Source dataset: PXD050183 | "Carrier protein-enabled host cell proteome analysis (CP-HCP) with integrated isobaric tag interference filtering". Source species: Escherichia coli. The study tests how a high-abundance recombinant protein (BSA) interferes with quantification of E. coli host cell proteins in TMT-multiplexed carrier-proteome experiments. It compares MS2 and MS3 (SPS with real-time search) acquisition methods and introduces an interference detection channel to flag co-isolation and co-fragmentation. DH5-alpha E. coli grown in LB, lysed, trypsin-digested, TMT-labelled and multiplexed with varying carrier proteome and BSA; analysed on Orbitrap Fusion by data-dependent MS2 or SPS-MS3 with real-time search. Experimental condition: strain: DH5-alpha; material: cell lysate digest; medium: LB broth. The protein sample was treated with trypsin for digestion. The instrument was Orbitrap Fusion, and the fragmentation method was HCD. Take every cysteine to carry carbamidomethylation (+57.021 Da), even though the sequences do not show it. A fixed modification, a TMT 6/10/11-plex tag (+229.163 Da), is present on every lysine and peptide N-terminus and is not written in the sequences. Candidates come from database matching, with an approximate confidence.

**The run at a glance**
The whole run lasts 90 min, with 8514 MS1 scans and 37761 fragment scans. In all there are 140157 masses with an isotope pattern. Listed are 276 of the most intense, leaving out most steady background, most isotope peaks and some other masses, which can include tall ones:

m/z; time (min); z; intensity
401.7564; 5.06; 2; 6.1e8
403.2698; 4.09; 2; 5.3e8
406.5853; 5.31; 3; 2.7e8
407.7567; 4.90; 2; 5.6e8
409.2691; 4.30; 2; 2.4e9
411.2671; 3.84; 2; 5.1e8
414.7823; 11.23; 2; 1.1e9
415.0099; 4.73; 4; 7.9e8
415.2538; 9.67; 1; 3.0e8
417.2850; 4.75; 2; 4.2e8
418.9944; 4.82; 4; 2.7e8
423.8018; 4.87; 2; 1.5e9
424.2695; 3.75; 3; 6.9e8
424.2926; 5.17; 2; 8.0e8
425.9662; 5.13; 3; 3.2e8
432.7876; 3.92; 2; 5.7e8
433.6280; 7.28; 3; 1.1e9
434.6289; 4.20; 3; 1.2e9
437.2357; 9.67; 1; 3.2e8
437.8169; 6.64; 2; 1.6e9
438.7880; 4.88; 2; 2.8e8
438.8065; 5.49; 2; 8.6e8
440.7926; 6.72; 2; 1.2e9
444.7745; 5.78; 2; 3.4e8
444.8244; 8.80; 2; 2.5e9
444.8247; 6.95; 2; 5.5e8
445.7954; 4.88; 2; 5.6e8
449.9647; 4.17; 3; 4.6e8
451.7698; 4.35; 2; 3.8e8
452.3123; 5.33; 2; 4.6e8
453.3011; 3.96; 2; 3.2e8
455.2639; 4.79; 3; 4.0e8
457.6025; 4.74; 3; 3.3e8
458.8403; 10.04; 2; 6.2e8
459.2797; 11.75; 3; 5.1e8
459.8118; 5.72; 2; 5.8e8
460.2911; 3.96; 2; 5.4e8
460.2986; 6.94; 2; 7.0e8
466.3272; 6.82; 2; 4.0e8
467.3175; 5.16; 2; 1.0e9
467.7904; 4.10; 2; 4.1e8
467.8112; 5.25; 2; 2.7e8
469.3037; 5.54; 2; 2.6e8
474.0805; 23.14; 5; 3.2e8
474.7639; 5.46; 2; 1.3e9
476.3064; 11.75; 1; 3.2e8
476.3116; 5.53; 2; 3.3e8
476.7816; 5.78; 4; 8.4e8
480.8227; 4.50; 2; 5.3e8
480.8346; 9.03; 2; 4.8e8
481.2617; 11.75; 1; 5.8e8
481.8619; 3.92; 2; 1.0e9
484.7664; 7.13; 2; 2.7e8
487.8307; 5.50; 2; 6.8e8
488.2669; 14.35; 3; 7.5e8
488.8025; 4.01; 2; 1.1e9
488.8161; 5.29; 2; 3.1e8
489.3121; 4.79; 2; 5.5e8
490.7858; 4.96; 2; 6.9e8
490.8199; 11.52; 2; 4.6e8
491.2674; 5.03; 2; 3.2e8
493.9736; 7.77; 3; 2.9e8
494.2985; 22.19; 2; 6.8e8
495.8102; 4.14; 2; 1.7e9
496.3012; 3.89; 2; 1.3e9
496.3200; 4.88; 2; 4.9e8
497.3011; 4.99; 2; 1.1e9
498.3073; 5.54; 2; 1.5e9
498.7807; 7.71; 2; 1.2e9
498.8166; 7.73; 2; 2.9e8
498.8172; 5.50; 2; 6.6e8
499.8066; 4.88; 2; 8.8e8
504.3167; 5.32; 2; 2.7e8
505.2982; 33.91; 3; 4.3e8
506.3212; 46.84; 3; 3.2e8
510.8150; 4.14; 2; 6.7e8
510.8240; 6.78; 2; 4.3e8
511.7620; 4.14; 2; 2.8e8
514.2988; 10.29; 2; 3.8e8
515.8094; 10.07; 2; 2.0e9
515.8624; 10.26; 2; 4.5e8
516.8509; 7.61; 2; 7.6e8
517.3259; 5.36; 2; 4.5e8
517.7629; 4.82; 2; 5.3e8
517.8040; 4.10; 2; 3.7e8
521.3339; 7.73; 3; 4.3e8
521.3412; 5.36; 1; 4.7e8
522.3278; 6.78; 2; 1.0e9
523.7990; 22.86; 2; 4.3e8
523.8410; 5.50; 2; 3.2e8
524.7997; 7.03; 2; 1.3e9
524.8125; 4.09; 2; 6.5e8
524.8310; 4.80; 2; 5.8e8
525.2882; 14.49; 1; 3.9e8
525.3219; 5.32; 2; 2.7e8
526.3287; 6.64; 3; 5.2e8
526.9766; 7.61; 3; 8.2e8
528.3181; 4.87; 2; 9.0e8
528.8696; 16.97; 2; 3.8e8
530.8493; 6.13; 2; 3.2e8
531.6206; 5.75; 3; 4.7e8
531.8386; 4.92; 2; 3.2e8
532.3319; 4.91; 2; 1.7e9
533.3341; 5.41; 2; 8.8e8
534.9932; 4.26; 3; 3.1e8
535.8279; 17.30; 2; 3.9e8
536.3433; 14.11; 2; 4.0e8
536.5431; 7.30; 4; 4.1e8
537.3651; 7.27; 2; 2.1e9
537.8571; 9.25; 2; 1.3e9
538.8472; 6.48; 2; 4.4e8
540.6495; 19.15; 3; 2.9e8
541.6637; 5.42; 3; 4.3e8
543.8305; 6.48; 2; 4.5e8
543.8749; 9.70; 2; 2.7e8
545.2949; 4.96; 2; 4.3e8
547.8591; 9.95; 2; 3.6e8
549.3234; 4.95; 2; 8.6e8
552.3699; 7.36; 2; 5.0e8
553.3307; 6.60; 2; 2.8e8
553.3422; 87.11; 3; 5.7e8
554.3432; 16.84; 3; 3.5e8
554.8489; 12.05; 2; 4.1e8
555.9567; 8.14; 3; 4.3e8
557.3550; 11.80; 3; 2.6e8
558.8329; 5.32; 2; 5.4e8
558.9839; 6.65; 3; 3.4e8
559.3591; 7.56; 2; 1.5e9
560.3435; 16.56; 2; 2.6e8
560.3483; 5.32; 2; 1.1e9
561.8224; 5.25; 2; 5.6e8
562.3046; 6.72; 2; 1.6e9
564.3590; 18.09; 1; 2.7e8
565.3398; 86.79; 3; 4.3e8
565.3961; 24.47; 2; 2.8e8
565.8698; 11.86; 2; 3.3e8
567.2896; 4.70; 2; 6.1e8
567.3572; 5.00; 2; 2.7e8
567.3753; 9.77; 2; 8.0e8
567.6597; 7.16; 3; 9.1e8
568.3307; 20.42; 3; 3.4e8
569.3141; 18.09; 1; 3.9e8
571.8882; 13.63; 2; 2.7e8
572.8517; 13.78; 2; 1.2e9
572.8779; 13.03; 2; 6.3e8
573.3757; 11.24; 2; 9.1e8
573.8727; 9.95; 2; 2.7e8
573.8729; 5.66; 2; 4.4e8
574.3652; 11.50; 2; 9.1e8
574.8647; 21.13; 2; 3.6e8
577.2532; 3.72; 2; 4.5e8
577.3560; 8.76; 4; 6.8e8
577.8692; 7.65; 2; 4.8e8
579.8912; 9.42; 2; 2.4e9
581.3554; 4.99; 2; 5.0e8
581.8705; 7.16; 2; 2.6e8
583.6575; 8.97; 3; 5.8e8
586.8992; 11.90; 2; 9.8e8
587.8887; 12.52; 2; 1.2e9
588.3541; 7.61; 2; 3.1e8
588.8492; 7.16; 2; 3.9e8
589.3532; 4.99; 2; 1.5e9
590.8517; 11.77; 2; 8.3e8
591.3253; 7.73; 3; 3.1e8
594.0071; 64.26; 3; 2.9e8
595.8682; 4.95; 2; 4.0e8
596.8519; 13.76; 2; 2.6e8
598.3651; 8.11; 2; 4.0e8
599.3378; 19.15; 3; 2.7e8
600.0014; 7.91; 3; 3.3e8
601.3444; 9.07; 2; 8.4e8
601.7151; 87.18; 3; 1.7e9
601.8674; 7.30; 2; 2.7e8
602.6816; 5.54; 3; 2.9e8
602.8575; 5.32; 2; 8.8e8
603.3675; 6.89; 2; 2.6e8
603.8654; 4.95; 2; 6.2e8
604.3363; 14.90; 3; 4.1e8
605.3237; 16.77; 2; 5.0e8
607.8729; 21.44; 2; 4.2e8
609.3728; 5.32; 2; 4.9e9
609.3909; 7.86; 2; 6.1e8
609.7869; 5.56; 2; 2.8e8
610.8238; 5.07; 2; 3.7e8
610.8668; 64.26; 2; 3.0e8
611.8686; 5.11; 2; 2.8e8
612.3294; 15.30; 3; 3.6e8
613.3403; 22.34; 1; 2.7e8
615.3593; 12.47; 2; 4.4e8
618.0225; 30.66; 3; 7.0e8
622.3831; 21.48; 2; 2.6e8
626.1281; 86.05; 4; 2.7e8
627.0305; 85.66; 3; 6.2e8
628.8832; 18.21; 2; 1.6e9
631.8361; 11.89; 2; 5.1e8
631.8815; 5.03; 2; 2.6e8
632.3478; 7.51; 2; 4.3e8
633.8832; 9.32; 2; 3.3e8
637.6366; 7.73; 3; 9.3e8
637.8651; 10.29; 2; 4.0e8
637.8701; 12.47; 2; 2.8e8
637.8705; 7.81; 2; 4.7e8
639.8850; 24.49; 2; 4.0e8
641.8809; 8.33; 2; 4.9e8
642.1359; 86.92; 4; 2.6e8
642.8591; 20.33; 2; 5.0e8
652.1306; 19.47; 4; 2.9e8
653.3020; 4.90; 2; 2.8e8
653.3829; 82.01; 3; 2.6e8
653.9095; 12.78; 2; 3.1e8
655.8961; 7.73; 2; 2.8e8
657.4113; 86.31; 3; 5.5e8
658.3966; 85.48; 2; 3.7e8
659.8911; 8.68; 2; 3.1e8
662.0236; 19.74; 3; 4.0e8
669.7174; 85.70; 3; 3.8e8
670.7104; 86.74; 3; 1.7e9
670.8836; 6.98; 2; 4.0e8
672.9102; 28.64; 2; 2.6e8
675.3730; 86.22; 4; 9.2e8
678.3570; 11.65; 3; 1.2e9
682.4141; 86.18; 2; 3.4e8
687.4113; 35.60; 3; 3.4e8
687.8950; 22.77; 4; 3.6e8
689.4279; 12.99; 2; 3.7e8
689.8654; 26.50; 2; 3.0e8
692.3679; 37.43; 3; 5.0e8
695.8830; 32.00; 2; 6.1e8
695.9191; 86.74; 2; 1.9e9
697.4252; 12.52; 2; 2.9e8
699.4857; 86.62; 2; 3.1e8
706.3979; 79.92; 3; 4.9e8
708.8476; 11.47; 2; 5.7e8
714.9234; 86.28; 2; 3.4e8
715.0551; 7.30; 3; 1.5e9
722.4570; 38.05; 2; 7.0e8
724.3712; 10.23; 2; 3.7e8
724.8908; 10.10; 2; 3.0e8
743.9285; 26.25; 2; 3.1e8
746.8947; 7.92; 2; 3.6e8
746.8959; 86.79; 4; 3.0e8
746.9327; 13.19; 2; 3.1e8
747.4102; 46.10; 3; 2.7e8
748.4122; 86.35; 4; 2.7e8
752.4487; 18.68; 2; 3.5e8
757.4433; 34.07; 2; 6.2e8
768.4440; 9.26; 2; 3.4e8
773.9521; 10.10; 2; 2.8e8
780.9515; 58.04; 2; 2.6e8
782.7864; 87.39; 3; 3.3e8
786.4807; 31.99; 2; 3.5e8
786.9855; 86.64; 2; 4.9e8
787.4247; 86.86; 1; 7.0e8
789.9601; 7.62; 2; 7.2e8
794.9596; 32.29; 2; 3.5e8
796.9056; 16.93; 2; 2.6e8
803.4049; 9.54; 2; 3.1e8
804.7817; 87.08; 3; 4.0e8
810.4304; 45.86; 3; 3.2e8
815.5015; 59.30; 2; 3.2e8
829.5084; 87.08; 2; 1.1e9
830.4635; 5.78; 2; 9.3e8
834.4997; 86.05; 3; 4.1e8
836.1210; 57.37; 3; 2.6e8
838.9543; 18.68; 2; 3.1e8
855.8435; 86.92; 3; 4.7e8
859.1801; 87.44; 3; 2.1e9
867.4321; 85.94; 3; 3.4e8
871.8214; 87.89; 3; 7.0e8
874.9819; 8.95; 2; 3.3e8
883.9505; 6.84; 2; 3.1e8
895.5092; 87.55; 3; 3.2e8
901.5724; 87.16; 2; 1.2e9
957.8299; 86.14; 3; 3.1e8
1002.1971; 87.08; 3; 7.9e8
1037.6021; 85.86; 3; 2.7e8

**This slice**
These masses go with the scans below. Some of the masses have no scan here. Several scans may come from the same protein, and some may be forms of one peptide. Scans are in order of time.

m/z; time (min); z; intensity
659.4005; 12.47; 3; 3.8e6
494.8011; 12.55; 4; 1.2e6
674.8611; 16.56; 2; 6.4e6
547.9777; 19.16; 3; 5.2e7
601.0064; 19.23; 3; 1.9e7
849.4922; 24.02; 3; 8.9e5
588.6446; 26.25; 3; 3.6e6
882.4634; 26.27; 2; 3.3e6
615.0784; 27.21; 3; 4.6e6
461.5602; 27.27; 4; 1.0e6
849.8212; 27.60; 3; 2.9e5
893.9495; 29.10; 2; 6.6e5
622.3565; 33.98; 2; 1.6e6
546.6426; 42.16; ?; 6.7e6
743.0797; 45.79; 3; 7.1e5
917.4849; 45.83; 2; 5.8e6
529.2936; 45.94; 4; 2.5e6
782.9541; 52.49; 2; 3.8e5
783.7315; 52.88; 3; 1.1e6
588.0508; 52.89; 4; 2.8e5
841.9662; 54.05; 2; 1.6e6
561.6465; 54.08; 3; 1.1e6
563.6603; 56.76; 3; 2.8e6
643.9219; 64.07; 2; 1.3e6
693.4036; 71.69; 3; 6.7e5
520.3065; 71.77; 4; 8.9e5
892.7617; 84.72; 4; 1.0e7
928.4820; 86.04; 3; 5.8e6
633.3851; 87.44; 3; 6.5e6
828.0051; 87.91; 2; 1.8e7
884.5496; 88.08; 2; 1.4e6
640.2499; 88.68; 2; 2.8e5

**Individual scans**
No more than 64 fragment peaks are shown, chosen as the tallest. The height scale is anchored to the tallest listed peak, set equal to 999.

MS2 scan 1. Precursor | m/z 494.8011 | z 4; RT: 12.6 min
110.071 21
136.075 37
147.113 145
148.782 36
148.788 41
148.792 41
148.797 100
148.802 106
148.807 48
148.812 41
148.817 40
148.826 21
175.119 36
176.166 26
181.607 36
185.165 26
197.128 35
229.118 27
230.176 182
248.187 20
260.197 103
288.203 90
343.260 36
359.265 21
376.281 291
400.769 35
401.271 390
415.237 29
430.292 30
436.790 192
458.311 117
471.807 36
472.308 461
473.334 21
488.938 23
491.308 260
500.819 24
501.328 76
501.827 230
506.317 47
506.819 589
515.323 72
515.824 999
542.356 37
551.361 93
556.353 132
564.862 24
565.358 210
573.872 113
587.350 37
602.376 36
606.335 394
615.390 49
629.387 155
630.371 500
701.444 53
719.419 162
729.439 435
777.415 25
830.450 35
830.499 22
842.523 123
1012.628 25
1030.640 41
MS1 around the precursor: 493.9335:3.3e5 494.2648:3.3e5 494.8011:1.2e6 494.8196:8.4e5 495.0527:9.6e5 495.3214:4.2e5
Putative peptide: KVDAASVQLDDK
Estimated confidence: 99%
Source protein: Uncharacterized protein YgiM (ygiM, P0ADU0)
Fragment ions:
ion	m/z
b6++	515.824
b6-H2O++	506.819
b5++	472.308
y3	606.335
b3++	401.271
y1	376.281
y2	491.308
b7++	565.358
b4++	436.790
y4	719.419
b8++	629.387
b7-H2O++	556.353
b6	1030.640
y5-NH3	830.450
y5-H2O++	415.237
b6-H2O	1012.628

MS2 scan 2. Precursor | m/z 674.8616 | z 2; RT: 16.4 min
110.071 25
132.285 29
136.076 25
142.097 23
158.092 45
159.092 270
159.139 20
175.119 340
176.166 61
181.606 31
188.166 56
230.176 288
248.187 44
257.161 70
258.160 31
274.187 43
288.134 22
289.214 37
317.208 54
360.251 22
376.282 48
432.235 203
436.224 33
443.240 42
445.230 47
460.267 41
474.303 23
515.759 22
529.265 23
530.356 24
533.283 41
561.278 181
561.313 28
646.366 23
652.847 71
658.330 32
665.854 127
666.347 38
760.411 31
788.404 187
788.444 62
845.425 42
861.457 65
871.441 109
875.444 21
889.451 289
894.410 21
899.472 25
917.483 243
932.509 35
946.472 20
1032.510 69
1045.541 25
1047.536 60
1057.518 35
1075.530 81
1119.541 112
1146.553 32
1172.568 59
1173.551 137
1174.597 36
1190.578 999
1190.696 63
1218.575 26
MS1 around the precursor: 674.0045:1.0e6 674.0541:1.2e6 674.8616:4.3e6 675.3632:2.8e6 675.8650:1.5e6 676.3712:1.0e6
Putative peptide: SDELNTWVR
Estimated confidence: 99%
Source protein: Uncharacterized protein YgiM (ygiM, P0ADU0)
Fragment ions:
ion	m/z
y1	175.119
b6	889.451
immonium W	159.092
y7	917.483
b2	432.235
b5	788.404
b3	561.278
p-H2O++	665.854
b6-H2O	871.441
b7	1075.530
y2-NH3	257.161
y8	1032.510
a6	861.457
y6	788.444
a7	1047.536
b1	317.208
y1-NH3	158.092
y2	274.187
y3-NH3	443.240
a3	533.283
y3	460.267
p-NH3++	666.347
b8	1174.597
b7-H2O	1057.518
y5-NH3	658.330
a5	760.411
y4	561.313
y7-H2O	899.472
TW internal	288.134

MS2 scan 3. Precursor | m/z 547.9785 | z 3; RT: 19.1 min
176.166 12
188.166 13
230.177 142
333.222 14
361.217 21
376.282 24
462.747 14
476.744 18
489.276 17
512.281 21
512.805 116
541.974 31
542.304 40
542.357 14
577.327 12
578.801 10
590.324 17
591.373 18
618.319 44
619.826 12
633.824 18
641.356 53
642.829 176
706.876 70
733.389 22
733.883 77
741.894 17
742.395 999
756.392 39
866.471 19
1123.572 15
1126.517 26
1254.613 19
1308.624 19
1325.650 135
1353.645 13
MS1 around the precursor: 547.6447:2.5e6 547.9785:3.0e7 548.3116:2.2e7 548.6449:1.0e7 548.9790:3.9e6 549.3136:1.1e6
Putative peptide: unidentified

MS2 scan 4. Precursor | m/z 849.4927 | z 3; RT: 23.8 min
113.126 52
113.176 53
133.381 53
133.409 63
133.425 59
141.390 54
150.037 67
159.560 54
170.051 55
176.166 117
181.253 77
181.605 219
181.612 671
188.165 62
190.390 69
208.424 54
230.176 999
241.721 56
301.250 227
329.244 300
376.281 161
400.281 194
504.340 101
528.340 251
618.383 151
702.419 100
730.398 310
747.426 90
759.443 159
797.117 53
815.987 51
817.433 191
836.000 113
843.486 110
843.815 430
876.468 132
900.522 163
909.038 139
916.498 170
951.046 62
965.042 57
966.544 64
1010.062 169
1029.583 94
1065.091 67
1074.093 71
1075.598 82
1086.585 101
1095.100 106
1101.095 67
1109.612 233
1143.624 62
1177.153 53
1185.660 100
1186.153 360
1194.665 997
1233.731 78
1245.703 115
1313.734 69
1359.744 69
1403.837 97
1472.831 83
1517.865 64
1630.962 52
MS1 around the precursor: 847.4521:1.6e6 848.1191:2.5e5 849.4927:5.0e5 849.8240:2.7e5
Putative peptide: VAQSDSVINGLKEENQK
Estimated confidence: 99%
Source protein: Uncharacterized protein YgiM (ygiM, P0ADU0)
Fragment ions:
ion	m/z
p-NH3+++	843.815
b5	730.398
b1	329.244
b3	528.340
y16++	1109.612
a1	301.250
b2	400.281
b6	817.433
b7	916.498
y14++	1010.062
b13++	900.522
y1	376.281
y9++	759.443
y3	618.383
y12++	909.038
y5	876.468
b12++	836.000
p-H2O+++	843.486
y2	504.340
y8++	702.419
y8	1403.837
b8	1029.583
y4	747.426
y6	1233.731
y15++	1074.093
b11	1313.734
y16-NH3++	1101.095
y15-H2O++	1065.091
y13++	966.544
y9	1517.865
b9	1143.624
b14++	965.042
y10	1630.962
y10++	815.987

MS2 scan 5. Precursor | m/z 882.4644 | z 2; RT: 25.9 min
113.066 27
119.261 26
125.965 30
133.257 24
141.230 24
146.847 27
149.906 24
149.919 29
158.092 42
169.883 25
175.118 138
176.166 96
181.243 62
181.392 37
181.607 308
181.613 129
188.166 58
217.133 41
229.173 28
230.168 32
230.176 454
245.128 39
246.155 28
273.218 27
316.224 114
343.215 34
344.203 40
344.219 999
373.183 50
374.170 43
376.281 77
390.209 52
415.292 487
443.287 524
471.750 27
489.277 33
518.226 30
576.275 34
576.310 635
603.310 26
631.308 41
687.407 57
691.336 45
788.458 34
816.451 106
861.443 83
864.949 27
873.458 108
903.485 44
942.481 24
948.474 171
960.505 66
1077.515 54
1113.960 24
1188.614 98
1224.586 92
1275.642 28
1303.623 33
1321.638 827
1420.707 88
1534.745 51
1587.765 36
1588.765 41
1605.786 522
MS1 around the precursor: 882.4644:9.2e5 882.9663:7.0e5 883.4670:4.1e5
Putative peptide: NVPFESGIDSVGSAR
Estimated confidence: 99%
Source protein: NADH-quinone oxidoreductase subunit A (nuoA, P0AFC5)
Fragment ions:
ion	m/z
b1	344.219
y13	1321.638
y6	576.310
b2	443.287
a2	415.292
y10	948.474
y1	175.118
a1	316.224
p-H2O++	873.458
b5	816.451
b9	1188.614
y12	1224.586
y14	1420.707
y9	861.443
b7	960.505
b4	687.407
y11	1077.515
y4	390.209
y4-NH3	373.183
y7	691.336
b6	903.485
PFE internal	374.170
y1-NH3	158.092
PFESGI internal	631.308
PF-CO internal	217.133
PF internal	245.128
y5	489.277
y13-H2O	1303.623
whole tag	230.168
PFESG internal	518.226
y2	246.155
b10	1275.642
b7-H2O	942.481

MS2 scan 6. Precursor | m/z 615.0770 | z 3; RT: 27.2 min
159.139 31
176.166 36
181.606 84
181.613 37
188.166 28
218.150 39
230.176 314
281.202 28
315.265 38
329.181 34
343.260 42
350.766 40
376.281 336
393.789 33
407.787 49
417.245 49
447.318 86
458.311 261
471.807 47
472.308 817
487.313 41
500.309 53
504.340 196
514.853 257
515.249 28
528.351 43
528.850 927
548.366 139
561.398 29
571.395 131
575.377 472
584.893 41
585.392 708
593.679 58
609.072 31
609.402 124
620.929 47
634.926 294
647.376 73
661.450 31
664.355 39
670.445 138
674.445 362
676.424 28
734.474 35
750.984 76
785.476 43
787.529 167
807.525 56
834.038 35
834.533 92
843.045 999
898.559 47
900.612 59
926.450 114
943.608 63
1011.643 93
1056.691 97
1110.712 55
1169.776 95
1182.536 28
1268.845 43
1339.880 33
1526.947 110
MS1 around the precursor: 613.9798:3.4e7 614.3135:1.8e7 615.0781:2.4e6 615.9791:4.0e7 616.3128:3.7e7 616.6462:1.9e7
Putative peptide: LKNELIVAQK
Estimated confidence: 99%
Source protein: Uncharacterized protein YgiM (ygiM, P0ADU0)
Fragment ions:
ion	m/z
b5++	528.850
b4++	472.308
b6++	585.392
y3	575.377
y4	674.445
y1	376.281
b7++	634.926
y2	504.340
y5	787.529
b8++	670.445
p-NH3+++	609.402
b5	1056.691
b6	1169.776
y7-H2O	1011.643
y9++	750.984
b4	943.608
y6	900.612
b3++	407.787
b7	1268.845
b1	343.260
y2-NH3	487.313
b2++	350.766
a1	315.265
b9++	734.474
b8	1339.880
p-H2O+++	609.072
b8-H2O++	661.450

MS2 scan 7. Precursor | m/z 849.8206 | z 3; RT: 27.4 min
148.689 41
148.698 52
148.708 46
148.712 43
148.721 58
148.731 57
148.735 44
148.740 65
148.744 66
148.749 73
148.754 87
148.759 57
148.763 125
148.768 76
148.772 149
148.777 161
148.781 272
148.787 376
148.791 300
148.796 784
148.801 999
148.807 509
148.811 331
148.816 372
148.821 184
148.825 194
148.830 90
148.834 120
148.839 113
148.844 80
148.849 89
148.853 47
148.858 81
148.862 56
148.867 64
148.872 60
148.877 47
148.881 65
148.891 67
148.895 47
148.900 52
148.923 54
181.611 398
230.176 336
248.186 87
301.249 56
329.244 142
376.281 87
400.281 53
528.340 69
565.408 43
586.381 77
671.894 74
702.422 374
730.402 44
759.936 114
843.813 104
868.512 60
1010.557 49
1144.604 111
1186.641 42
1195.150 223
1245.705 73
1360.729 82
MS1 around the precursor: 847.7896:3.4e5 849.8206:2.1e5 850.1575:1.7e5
Putative peptide: VAQSDSVIN[Deamidated]GLKEENQK
Estimated confidence: 40%
Source protein: Uncharacterized protein YgiM (ygiM, P0ADU0), if the peptide is right
Fragment ions:
ion	m/z
y8++	702.422
b1	329.244
y9++	759.936
b9	1144.604
p-H2O+++	843.813
y1	376.281
b3	528.340
a1	301.249
b2	400.281
y14++	1010.557
b5	730.402

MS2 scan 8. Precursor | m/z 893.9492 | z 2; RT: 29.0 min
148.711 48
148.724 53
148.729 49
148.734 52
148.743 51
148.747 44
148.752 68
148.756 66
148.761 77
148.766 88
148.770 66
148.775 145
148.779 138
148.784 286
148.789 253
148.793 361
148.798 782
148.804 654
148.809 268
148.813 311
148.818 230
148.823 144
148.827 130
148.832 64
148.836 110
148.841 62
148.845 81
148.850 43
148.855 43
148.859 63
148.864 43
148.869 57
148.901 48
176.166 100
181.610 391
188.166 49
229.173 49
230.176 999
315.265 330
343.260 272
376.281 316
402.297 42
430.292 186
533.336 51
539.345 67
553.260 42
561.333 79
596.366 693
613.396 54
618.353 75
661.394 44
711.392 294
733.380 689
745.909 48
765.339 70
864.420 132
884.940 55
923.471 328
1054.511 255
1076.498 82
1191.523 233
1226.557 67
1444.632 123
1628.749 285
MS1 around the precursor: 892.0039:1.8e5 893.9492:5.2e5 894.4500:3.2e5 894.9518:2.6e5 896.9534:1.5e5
Putative peptide: ISMGDMPDDGYK
Estimated confidence: 99%
Source protein: Putative glucose-6-phosphate 1-epimerase (yeaD, P39173)
Fragment ions:
ion	m/z
y3	596.366
b5	733.380
a1	315.265
y6	923.471
y1	376.281
y4	711.392
b1	343.260
y7	1054.511
b9	1191.523
b2	430.292
b6	864.420
y11	1444.632
b8	1076.498
b3	561.333
b4	618.353
y2	539.345
y9	1226.557
p-H2O++	884.940
a3	533.336
a2	402.297

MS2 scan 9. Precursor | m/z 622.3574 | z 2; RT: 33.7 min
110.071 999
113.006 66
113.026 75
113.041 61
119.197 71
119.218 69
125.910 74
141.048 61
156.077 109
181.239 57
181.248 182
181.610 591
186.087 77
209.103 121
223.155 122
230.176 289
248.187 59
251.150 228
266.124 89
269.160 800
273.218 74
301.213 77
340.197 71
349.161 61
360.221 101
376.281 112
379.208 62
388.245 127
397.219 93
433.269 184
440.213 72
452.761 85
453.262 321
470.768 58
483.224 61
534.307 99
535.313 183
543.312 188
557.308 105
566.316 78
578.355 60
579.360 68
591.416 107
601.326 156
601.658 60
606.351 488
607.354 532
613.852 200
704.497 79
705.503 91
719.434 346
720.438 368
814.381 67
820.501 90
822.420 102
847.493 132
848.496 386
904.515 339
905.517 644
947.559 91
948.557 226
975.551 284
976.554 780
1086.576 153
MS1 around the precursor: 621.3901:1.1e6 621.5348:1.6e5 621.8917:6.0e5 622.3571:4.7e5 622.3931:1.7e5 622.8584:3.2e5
Putative peptide: ASFALQGAHL
Estimated confidence: 99%
Source protein: Putative glucose-6-phosphate 1-epimerase (yeaD, P39173)
Fragment ions:
ion	m/z
immonium H	110.071
y2	269.160
b4	606.351
b5	719.434
b7	904.515
b8	975.551
y2-H2O	251.150
p-NH3++	613.852
b3	535.313
b6	847.493
b2	388.245
y4	397.219
a8	947.559
GAH internal	266.124
b1	301.213
a1	273.218
y3	340.197
a4	578.355

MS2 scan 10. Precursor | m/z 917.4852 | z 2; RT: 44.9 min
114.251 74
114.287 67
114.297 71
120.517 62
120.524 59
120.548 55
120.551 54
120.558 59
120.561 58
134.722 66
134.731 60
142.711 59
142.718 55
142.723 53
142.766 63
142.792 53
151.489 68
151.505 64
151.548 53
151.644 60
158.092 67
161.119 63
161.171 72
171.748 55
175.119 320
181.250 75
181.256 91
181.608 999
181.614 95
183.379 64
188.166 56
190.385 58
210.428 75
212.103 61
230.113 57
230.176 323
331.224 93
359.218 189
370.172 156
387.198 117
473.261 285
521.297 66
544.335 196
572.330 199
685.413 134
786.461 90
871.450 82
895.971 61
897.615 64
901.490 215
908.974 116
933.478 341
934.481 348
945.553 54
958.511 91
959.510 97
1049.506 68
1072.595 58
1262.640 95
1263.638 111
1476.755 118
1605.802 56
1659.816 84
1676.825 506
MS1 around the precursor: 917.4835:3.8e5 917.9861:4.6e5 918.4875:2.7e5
Putative peptide: ENVLTDGIQTFPDR
Estimated confidence: 99%
Source protein: Putative glucose-6-phosphate 1-epimerase (yeaD, P39173)
Fragment ions:
ion	m/z
y8 13C	934.481
y8	933.478
y1	175.119
b2	473.261
b6	901.490
b3	572.330
a3	544.335
b1	359.218
y3-NH3	370.172
b4	685.413
y3	387.198
p-NH3++	908.974
y11 13C	1263.638
b7 13C	959.510
y11	1262.640
a1	331.224
b7	958.511
b5	786.461
b13	1659.816
y1-NH3	158.092

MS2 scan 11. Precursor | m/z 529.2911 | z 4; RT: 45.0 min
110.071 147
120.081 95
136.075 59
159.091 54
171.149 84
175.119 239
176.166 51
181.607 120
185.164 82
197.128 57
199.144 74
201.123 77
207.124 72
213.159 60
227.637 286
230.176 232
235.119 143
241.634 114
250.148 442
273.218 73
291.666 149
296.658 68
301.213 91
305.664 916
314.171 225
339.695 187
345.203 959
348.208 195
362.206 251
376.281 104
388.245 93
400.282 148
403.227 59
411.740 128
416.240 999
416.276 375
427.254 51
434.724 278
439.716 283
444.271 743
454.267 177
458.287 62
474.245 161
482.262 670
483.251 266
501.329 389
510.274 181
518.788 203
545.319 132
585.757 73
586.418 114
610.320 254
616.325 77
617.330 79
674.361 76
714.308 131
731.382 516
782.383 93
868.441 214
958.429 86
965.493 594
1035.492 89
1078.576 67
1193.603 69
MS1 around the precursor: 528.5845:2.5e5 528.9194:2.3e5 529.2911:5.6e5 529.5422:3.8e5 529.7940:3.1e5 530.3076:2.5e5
Putative peptide: DHQIVVDIPHGEAWLR
Estimated confidence: 99%
Source protein: NAD(P)H-flavin reductase (fre, P0AEN3)
Fragment ions:
ion	m/z
b3++	305.664
b2	482.262
y8	965.493
y6	731.382
y7++	434.724
y8++	483.251
b3	610.320
b4++	362.206
y1	175.119
VVD internal	314.171
y7	868.441
b7++	518.788
b7-NH3++	510.274
a2	454.267
y8-H2O++	474.245
immonium H	110.071
PH internal	235.119
y4	545.319
b5++	411.740
b2++	241.634
VV-CO internal	171.149
IV-CO internal	185.164
y5	674.361
VV internal	199.144
PH-CO internal	207.124
y10	1193.603
b3-H2O++	296.658
y9	1078.576
IV internal	213.159
b5-NH3++	403.227
immonium W	159.091
IVVD internal	427.254

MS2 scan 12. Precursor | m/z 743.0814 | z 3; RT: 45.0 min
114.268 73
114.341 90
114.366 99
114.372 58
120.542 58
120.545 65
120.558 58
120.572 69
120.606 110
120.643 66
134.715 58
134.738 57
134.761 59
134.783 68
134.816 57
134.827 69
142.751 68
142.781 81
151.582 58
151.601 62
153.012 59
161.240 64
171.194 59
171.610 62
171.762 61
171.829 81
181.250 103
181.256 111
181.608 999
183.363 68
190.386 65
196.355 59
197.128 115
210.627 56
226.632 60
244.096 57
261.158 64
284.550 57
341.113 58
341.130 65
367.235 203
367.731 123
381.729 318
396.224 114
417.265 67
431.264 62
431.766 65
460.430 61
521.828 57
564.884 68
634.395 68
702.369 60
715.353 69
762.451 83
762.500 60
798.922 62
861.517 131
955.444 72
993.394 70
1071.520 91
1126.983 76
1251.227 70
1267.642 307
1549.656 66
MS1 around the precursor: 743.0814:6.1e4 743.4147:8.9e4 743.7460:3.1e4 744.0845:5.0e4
Putative peptide: HPGLQVVPVVEQPEAGWR
Estimated confidence: 90%
Source protein: NAD(P)H-flavin reductase (fre, P0AEN3)
Fragment ions:
ion	m/z
b5++	381.729
y11	1267.642
b1	367.235
b6	861.517
PGLQ internal	396.224
y9	1071.520
b5	762.451
y8-NH3	955.444
y6	715.353
b4	634.395
b6++ 13C	431.766
b3++	261.158
b6++	431.264

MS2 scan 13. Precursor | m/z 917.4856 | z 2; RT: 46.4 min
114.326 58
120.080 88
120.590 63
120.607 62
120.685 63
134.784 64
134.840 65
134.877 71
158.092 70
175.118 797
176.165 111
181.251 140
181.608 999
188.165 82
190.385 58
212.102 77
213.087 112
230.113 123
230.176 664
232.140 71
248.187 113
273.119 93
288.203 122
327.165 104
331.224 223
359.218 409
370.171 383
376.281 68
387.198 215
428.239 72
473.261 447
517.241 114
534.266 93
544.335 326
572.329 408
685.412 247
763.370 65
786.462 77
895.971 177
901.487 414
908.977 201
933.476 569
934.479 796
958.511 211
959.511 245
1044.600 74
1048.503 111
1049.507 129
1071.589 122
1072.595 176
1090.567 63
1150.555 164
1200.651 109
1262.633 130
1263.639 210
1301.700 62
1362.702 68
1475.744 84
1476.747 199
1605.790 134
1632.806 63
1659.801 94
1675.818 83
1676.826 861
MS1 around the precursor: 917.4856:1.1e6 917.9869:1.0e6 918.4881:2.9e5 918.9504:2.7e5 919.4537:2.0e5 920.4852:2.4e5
Same precursor as scan 10, but 2 min later. The peaks in common include scan 10's b4, b5, b6, b7, y1, y3, y8 and y11.
Putative peptide: ENVLTDGIQTFPDR
Estimated confidence: 99%
Source protein: Putative glucose-6-phosphate 1-epimerase (yeaD, P39173)
Fragment ions:
ion	m/z
y1	175.118
y8	933.476
b2	473.261
b6	901.487
b1	359.218
b3	572.329
y3-NH3	370.171
a3	544.335
b4	685.412
b7 13C	959.511
a1	331.224
y3	387.198
b7	958.511
p-NH3++	908.977
y11	1262.633
y9 13C	1049.507
QT internal	230.113
b8	1071.589
y4-NH3	517.241
PD internal	213.087
y9	1048.503
y2-NH3	273.119
y4	534.266
immonium F	120.080
y13	1475.744
b5	786.462
QT-H2O internal	212.102
y1-NH3	158.092
y6	763.370

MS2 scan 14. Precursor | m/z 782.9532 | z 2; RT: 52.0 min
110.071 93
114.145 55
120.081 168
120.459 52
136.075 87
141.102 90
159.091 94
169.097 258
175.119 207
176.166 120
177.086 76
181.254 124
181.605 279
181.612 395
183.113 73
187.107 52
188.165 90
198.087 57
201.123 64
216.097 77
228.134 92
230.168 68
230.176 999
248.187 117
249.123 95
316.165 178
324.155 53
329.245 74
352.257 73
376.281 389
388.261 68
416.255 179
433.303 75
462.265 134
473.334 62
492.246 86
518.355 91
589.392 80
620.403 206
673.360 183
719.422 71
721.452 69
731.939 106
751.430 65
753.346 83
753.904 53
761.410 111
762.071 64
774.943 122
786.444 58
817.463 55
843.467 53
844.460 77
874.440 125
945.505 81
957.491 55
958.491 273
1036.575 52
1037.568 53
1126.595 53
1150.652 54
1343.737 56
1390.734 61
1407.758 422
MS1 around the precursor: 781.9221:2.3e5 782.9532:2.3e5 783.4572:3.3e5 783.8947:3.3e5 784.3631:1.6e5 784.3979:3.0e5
Putative peptide: WLSNNTPFK
Estimated confidence: 98%
Source protein: Putative glucose-6-phosphate 1-epimerase (yeaD, P39173)
Fragment ions:
ion	m/z
y1	376.281
y3	620.403
b1	416.255
immonium F	120.081
immonium W	159.091
b6	945.505
b5	844.460
y4	721.452
a1	388.261
y7	1036.575

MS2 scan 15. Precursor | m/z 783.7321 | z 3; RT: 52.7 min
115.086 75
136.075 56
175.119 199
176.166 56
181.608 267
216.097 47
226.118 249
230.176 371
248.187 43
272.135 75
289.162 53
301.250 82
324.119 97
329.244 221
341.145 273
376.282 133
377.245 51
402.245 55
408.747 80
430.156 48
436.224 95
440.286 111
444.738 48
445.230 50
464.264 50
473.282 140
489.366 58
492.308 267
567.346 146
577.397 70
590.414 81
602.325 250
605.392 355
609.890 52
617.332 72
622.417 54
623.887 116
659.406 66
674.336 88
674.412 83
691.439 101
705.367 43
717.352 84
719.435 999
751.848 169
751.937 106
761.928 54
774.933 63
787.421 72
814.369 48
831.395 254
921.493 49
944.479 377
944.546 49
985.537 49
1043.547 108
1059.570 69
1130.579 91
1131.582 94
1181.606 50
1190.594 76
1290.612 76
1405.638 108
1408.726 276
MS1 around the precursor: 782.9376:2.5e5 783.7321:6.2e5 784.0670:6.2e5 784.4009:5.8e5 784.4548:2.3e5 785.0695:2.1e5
Putative peptide: VYLNPQDCSVINDEALNR
Estimated confidence: 99%
Source protein: Putative glucose-6-phosphate 1-epimerase (yeaD, P39173)
Fragment ions:
ion	m/z
b4	719.435
y8	944.479
PQD internal	341.145
y7	831.395
y5	602.325
PQ internal	226.118
y1	175.119
y4	473.282
y12	1405.638
y9	1043.547
y10 13C	1131.582
y10	1130.579
y6	717.352
y11	1290.612
y2-NH3	272.135
b7	1059.570
immonium Y	136.075
y3	402.245
y2	289.162
b6	944.546
NDEA internal	430.156
y7-NH3	814.369

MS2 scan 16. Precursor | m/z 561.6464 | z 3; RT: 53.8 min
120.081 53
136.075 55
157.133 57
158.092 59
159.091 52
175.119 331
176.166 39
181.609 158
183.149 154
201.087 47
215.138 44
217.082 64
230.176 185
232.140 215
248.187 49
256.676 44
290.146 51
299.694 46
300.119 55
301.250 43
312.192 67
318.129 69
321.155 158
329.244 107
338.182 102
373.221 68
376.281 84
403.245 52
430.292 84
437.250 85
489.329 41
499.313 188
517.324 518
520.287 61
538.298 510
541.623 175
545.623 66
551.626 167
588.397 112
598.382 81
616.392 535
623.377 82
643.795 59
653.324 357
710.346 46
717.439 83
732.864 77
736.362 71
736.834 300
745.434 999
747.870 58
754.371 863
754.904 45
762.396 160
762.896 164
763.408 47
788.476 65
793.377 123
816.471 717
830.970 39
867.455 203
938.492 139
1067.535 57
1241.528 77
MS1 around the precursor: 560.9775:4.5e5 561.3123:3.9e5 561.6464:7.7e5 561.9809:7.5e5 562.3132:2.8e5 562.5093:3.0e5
Putative peptide: VTSVEAITDTVYR
Estimated confidence: 99%
Source protein: NAD(P)H-flavin reductase (fre, P0AEN3)
Fragment ions:
ion	m/z
b5	745.434
y6	754.371
b6	816.471
b4	616.392
y4	538.298
y5	653.324
y1	175.119
y7	867.455
y2-NH3	321.155
y8	938.492
y2	338.182
y3	437.250
y6-H2O	736.362
TDT internal	318.129
a6	788.476
TD internal	217.082
y4-H2O	520.287
y1-NH3	158.092
y9	1067.535
immonium Y	136.075
TDT-H2O internal	300.119
EA internal	201.087
IT internal	215.138

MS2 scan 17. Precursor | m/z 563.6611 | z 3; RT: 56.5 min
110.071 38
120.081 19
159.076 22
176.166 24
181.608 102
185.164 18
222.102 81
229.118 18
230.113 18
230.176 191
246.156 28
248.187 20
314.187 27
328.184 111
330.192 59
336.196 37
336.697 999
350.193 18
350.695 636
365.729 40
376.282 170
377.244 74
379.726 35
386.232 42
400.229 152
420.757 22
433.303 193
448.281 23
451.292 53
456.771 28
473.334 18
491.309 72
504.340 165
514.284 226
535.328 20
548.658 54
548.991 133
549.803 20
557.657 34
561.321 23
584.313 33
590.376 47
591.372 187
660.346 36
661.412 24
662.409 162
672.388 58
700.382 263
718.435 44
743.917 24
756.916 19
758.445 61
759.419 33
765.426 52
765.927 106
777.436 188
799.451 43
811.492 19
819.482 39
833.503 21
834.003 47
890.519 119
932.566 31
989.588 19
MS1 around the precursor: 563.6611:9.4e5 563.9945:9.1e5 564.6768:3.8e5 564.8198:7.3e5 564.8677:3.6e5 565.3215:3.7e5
Putative peptide: FWHVLDASAGK
Estimated confidence: 99%
Source protein: Mannosyl-3-phosphoglycerate phosphatase (yedP, Q8XB99)
Fragment ions:
ion	m/z
b3++	350.695
b3	700.382
b6++	514.284
y2	433.303
y6	777.436
y4	591.372
y1	376.282
y3	504.340
y5	662.409
b4++	400.229
y7	890.519
b1	377.244
a3	672.388
b4	799.451
immonium H	110.071
p-H2O+++	557.657
b8-H2O++	584.313
y6-H2O	759.419
b5++	456.771
AS internal	159.076
a2	535.328
b7++	549.803
immonium F	120.081
y8	989.588
LD internal	229.118
ASA internal	230.113

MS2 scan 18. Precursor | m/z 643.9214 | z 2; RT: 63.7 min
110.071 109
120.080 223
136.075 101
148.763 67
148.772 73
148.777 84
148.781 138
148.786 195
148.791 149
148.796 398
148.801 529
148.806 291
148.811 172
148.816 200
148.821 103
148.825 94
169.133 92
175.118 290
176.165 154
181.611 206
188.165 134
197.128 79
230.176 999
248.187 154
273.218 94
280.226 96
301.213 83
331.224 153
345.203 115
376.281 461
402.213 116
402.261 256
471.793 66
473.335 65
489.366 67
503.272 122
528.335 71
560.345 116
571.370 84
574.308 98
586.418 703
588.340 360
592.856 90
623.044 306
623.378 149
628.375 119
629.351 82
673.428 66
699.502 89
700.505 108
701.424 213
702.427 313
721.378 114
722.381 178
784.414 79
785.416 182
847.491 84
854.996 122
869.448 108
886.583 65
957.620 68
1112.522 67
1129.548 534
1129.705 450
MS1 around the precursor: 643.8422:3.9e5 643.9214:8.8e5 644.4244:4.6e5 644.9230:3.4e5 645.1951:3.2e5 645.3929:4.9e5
Putative peptide: TAWIPLK
Estimated confidence: 99%
Source protein: Uncharacterized protein YgiM (ygiM, P0ADU0)
Fragment ions:
ion	m/z
y3	586.418
y1	376.281
b3	588.340
b2	402.261
b4	701.424
b1	331.224
a3	560.345
y4	699.502
y2	489.366
a4	673.428

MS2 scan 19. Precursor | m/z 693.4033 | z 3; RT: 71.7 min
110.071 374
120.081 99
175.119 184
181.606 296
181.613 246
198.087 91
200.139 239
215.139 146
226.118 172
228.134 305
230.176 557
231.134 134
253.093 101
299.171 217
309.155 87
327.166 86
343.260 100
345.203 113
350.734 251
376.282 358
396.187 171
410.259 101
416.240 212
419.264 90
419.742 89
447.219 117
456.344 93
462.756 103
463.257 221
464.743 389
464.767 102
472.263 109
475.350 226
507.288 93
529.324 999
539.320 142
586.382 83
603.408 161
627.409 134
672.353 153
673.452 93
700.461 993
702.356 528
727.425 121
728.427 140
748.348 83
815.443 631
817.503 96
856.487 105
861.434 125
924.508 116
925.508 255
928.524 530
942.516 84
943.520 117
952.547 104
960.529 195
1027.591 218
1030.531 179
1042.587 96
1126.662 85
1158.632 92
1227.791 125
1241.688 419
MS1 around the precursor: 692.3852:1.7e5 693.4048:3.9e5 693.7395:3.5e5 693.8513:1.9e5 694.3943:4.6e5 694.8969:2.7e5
Putative peptide: DELDLIVVDHPQVK
Estimated confidence: 99%
Source protein: Putative glucose-6-phosphate 1-epimerase (yeaD, P39173)
Fragment ions:
ion	m/z
y4	700.461
b5	815.443
b6	928.524
b4	702.356
b9	1241.688
immonium H	110.071
y1	376.282
y4++	350.734
y2	475.350
b7	1027.591
y3	603.408
b1	345.203
y6	952.547
y5++	419.264
b8	1126.662
y3-NH3	586.382

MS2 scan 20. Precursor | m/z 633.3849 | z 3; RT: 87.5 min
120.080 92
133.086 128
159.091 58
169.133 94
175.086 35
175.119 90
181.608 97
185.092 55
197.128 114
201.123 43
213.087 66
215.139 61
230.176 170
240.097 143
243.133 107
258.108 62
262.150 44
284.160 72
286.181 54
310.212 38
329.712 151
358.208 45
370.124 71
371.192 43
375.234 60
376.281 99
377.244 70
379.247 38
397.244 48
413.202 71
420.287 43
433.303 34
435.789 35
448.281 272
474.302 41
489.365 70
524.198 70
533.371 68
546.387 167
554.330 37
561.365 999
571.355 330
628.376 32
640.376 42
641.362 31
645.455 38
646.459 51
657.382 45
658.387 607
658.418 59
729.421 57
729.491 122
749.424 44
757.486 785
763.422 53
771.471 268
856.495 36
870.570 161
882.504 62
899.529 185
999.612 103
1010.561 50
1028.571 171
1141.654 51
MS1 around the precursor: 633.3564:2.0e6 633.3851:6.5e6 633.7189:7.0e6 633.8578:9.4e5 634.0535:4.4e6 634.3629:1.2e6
Putative peptide: FALPVIEQISPVLSR
Estimated confidence: 99%
Source protein: Putative glucose-6-phosphate 1-epimerase (yeaD, P39173)
Fragment ions:
ion	m/z
b5	757.486
y6	658.387
y5	571.355
y7	771.471
y8	899.529
y9	1028.571
b6	870.570
EQ-H2O internal	240.097
PV internal	197.128
IE internal	243.133
b7	999.612
PV-CO internal	169.133
immonium F	120.080
y1	175.119
SPV internal	284.160
y8-NH3	882.504
EQ internal	258.108
IE-CO internal	215.139
y3	375.234
SP internal	185.092
y5++	286.181
y10	1141.654
y9-H2O	1010.561
ISPV internal	397.244
y3-NH3	358.208
y2	262.150
IEQ internal	371.192
IS internal	201.123
y6-H2O	640.376
y4	474.302
LPV internal	310.212
y5-NH3	554.330
y6-NH3	641.362

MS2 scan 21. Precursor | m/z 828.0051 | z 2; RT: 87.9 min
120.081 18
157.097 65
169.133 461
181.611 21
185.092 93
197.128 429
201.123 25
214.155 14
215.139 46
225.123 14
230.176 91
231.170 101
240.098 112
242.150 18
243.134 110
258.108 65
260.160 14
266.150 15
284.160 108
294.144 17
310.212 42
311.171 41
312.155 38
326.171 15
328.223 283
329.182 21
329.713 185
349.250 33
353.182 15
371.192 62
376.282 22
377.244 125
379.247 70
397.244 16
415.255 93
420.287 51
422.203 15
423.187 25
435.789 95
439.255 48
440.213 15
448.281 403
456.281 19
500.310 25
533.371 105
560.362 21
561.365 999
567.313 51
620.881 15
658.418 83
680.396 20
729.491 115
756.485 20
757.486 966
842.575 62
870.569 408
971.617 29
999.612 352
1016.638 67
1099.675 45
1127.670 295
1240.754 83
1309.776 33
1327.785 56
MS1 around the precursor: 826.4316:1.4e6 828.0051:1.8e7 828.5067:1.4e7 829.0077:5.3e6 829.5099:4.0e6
Putative peptide: unassigned

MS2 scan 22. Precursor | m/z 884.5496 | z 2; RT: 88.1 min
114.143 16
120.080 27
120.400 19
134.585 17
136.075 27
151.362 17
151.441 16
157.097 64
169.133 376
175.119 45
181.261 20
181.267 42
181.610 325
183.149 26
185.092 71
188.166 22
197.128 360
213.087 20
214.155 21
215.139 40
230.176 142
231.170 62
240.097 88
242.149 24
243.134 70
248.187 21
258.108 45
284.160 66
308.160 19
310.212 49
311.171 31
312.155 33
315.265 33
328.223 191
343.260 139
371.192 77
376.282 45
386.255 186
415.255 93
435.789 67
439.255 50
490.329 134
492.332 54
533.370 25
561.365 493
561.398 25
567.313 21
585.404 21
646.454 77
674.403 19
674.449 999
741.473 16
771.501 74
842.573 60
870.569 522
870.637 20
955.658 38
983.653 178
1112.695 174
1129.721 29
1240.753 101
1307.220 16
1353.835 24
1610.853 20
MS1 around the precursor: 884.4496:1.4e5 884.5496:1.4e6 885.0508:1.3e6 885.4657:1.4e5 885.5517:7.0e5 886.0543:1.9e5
Putative peptide: IFALPVIEQISPVL
Estimated confidence: 99%
Source protein: Putative glucose-6-phosphate 1-epimerase (yeaD, P39173)
Fragment ions:
ion	m/z
b4	674.449
b6	870.569
b3	561.365
PV-CO internal	169.133
PV internal	197.128
y3	328.223
b7	983.653
b8	1112.695
b1	343.260
b2	490.329
b9	1240.753
y4	415.255
EQ-H2O internal	240.097
IEQ internal	371.192
a4	646.454
b5	771.501
SP internal	185.092
IE internal	243.134
SPV internal	284.160
SP-CO internal	157.097
y2	231.170
a6	842.573
PVIE internal	439.255
y3-H2O	310.212
EQ internal	258.108
IE-CO internal	215.139
a7	955.658
a1	315.265
immonium F	120.080
a3	533.370
QI internal	242.149
b10	1353.835
QI-CO internal	214.155
PVIEQ internal	567.313

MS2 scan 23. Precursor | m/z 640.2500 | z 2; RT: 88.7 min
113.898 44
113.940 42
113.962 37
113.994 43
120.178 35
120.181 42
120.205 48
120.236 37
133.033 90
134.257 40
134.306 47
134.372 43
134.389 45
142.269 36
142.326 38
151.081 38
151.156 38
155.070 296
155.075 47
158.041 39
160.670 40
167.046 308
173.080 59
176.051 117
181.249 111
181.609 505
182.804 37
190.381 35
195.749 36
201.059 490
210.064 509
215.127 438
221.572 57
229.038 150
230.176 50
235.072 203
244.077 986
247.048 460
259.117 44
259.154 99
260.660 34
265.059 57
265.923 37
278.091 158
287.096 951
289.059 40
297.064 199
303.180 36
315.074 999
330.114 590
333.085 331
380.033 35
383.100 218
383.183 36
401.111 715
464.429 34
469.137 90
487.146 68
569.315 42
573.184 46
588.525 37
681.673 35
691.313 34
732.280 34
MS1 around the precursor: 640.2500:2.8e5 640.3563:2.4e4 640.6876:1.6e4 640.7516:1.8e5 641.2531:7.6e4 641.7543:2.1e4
Putative peptide: unidentified

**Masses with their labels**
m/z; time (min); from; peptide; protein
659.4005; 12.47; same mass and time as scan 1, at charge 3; KVDAASVQLDDK; ygiM
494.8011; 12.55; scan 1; KVDAASVQLDDK; ygiM
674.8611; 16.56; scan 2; SDELNTWVR; ygiM
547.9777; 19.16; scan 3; unknown; -
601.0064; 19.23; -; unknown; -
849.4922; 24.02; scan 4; VAQSDSVINGLKEENQK; ygiM
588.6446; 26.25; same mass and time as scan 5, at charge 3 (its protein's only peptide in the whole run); NVPFESGIDSVGSAR; nuoA (rests on one peptide)
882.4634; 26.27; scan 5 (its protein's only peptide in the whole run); NVPFESGIDSVGSAR; nuoA (rests on one peptide)
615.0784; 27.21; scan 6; LKNELIVAQK; ygiM
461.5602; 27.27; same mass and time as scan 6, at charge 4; LKNELIVAQK; ygiM
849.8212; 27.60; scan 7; VAQSDSVIN[Deamidated]GLKEENQK (only a guess); ygiM, if the peptide is right
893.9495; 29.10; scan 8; ISMGDMPDDGYK; yeaD
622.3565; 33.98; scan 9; ASFALQGAHL; yeaD
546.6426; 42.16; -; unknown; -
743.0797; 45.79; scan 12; HPGLQVVPVVEQPEAGWR; fre
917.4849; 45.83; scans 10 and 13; ENVLTDGIQTFPDR; yeaD
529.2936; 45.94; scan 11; DHQIVVDIPHGEAWLR; fre
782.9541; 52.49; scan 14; WLSNNTPFK; yeaD
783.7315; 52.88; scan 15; VYLNPQDCSVINDEALNR; yeaD
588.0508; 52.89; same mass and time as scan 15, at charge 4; VYLNPQDCSVINDEALNR; yeaD
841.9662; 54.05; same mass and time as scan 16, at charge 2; VTSVEAITDTVYR; fre
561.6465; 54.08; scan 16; VTSVEAITDTVYR; fre
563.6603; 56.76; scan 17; FWHVLDASAGK; yedP
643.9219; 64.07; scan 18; TAWIPLK; ygiM
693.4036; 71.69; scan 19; DELDLIVVDHPQVK; yeaD
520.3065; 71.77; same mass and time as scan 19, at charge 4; DELDLIVVDHPQVK; yeaD
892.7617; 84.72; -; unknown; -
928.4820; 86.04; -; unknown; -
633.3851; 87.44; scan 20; FALPVIEQISPVLSR; yeaD
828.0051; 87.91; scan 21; unknown; -
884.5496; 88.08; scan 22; IFALPVIEQISPVL; yeaD
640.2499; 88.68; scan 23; unknown; -

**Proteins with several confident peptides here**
- Scans 1, 2, 4, 6 and 18: 5 peptides of Uncharacterized protein YgiM (ygiM, P0ADU0). These scans cover residues 29-37, 77-83 and 127-165 of its 206 residues. Scan 7 may belong here too.
- Scans 8, 9, 10, 13, 14, 15, 19, 20 and 22: 8 peptides of Putative glucose-6-phosphate 1-epimerase (yeaD, P39173). These scans cover residues 5-20, 24-47, 60-68, 193-206, 210-227 and 250-261 of its 294 residues.
- Scans 11, 12 and 16: 3 peptides of NAD(P)H-flavin reductase (fre, P0AEN3). These scans cover residues 8-20, 84-99 and 159-176 of its 233 residues.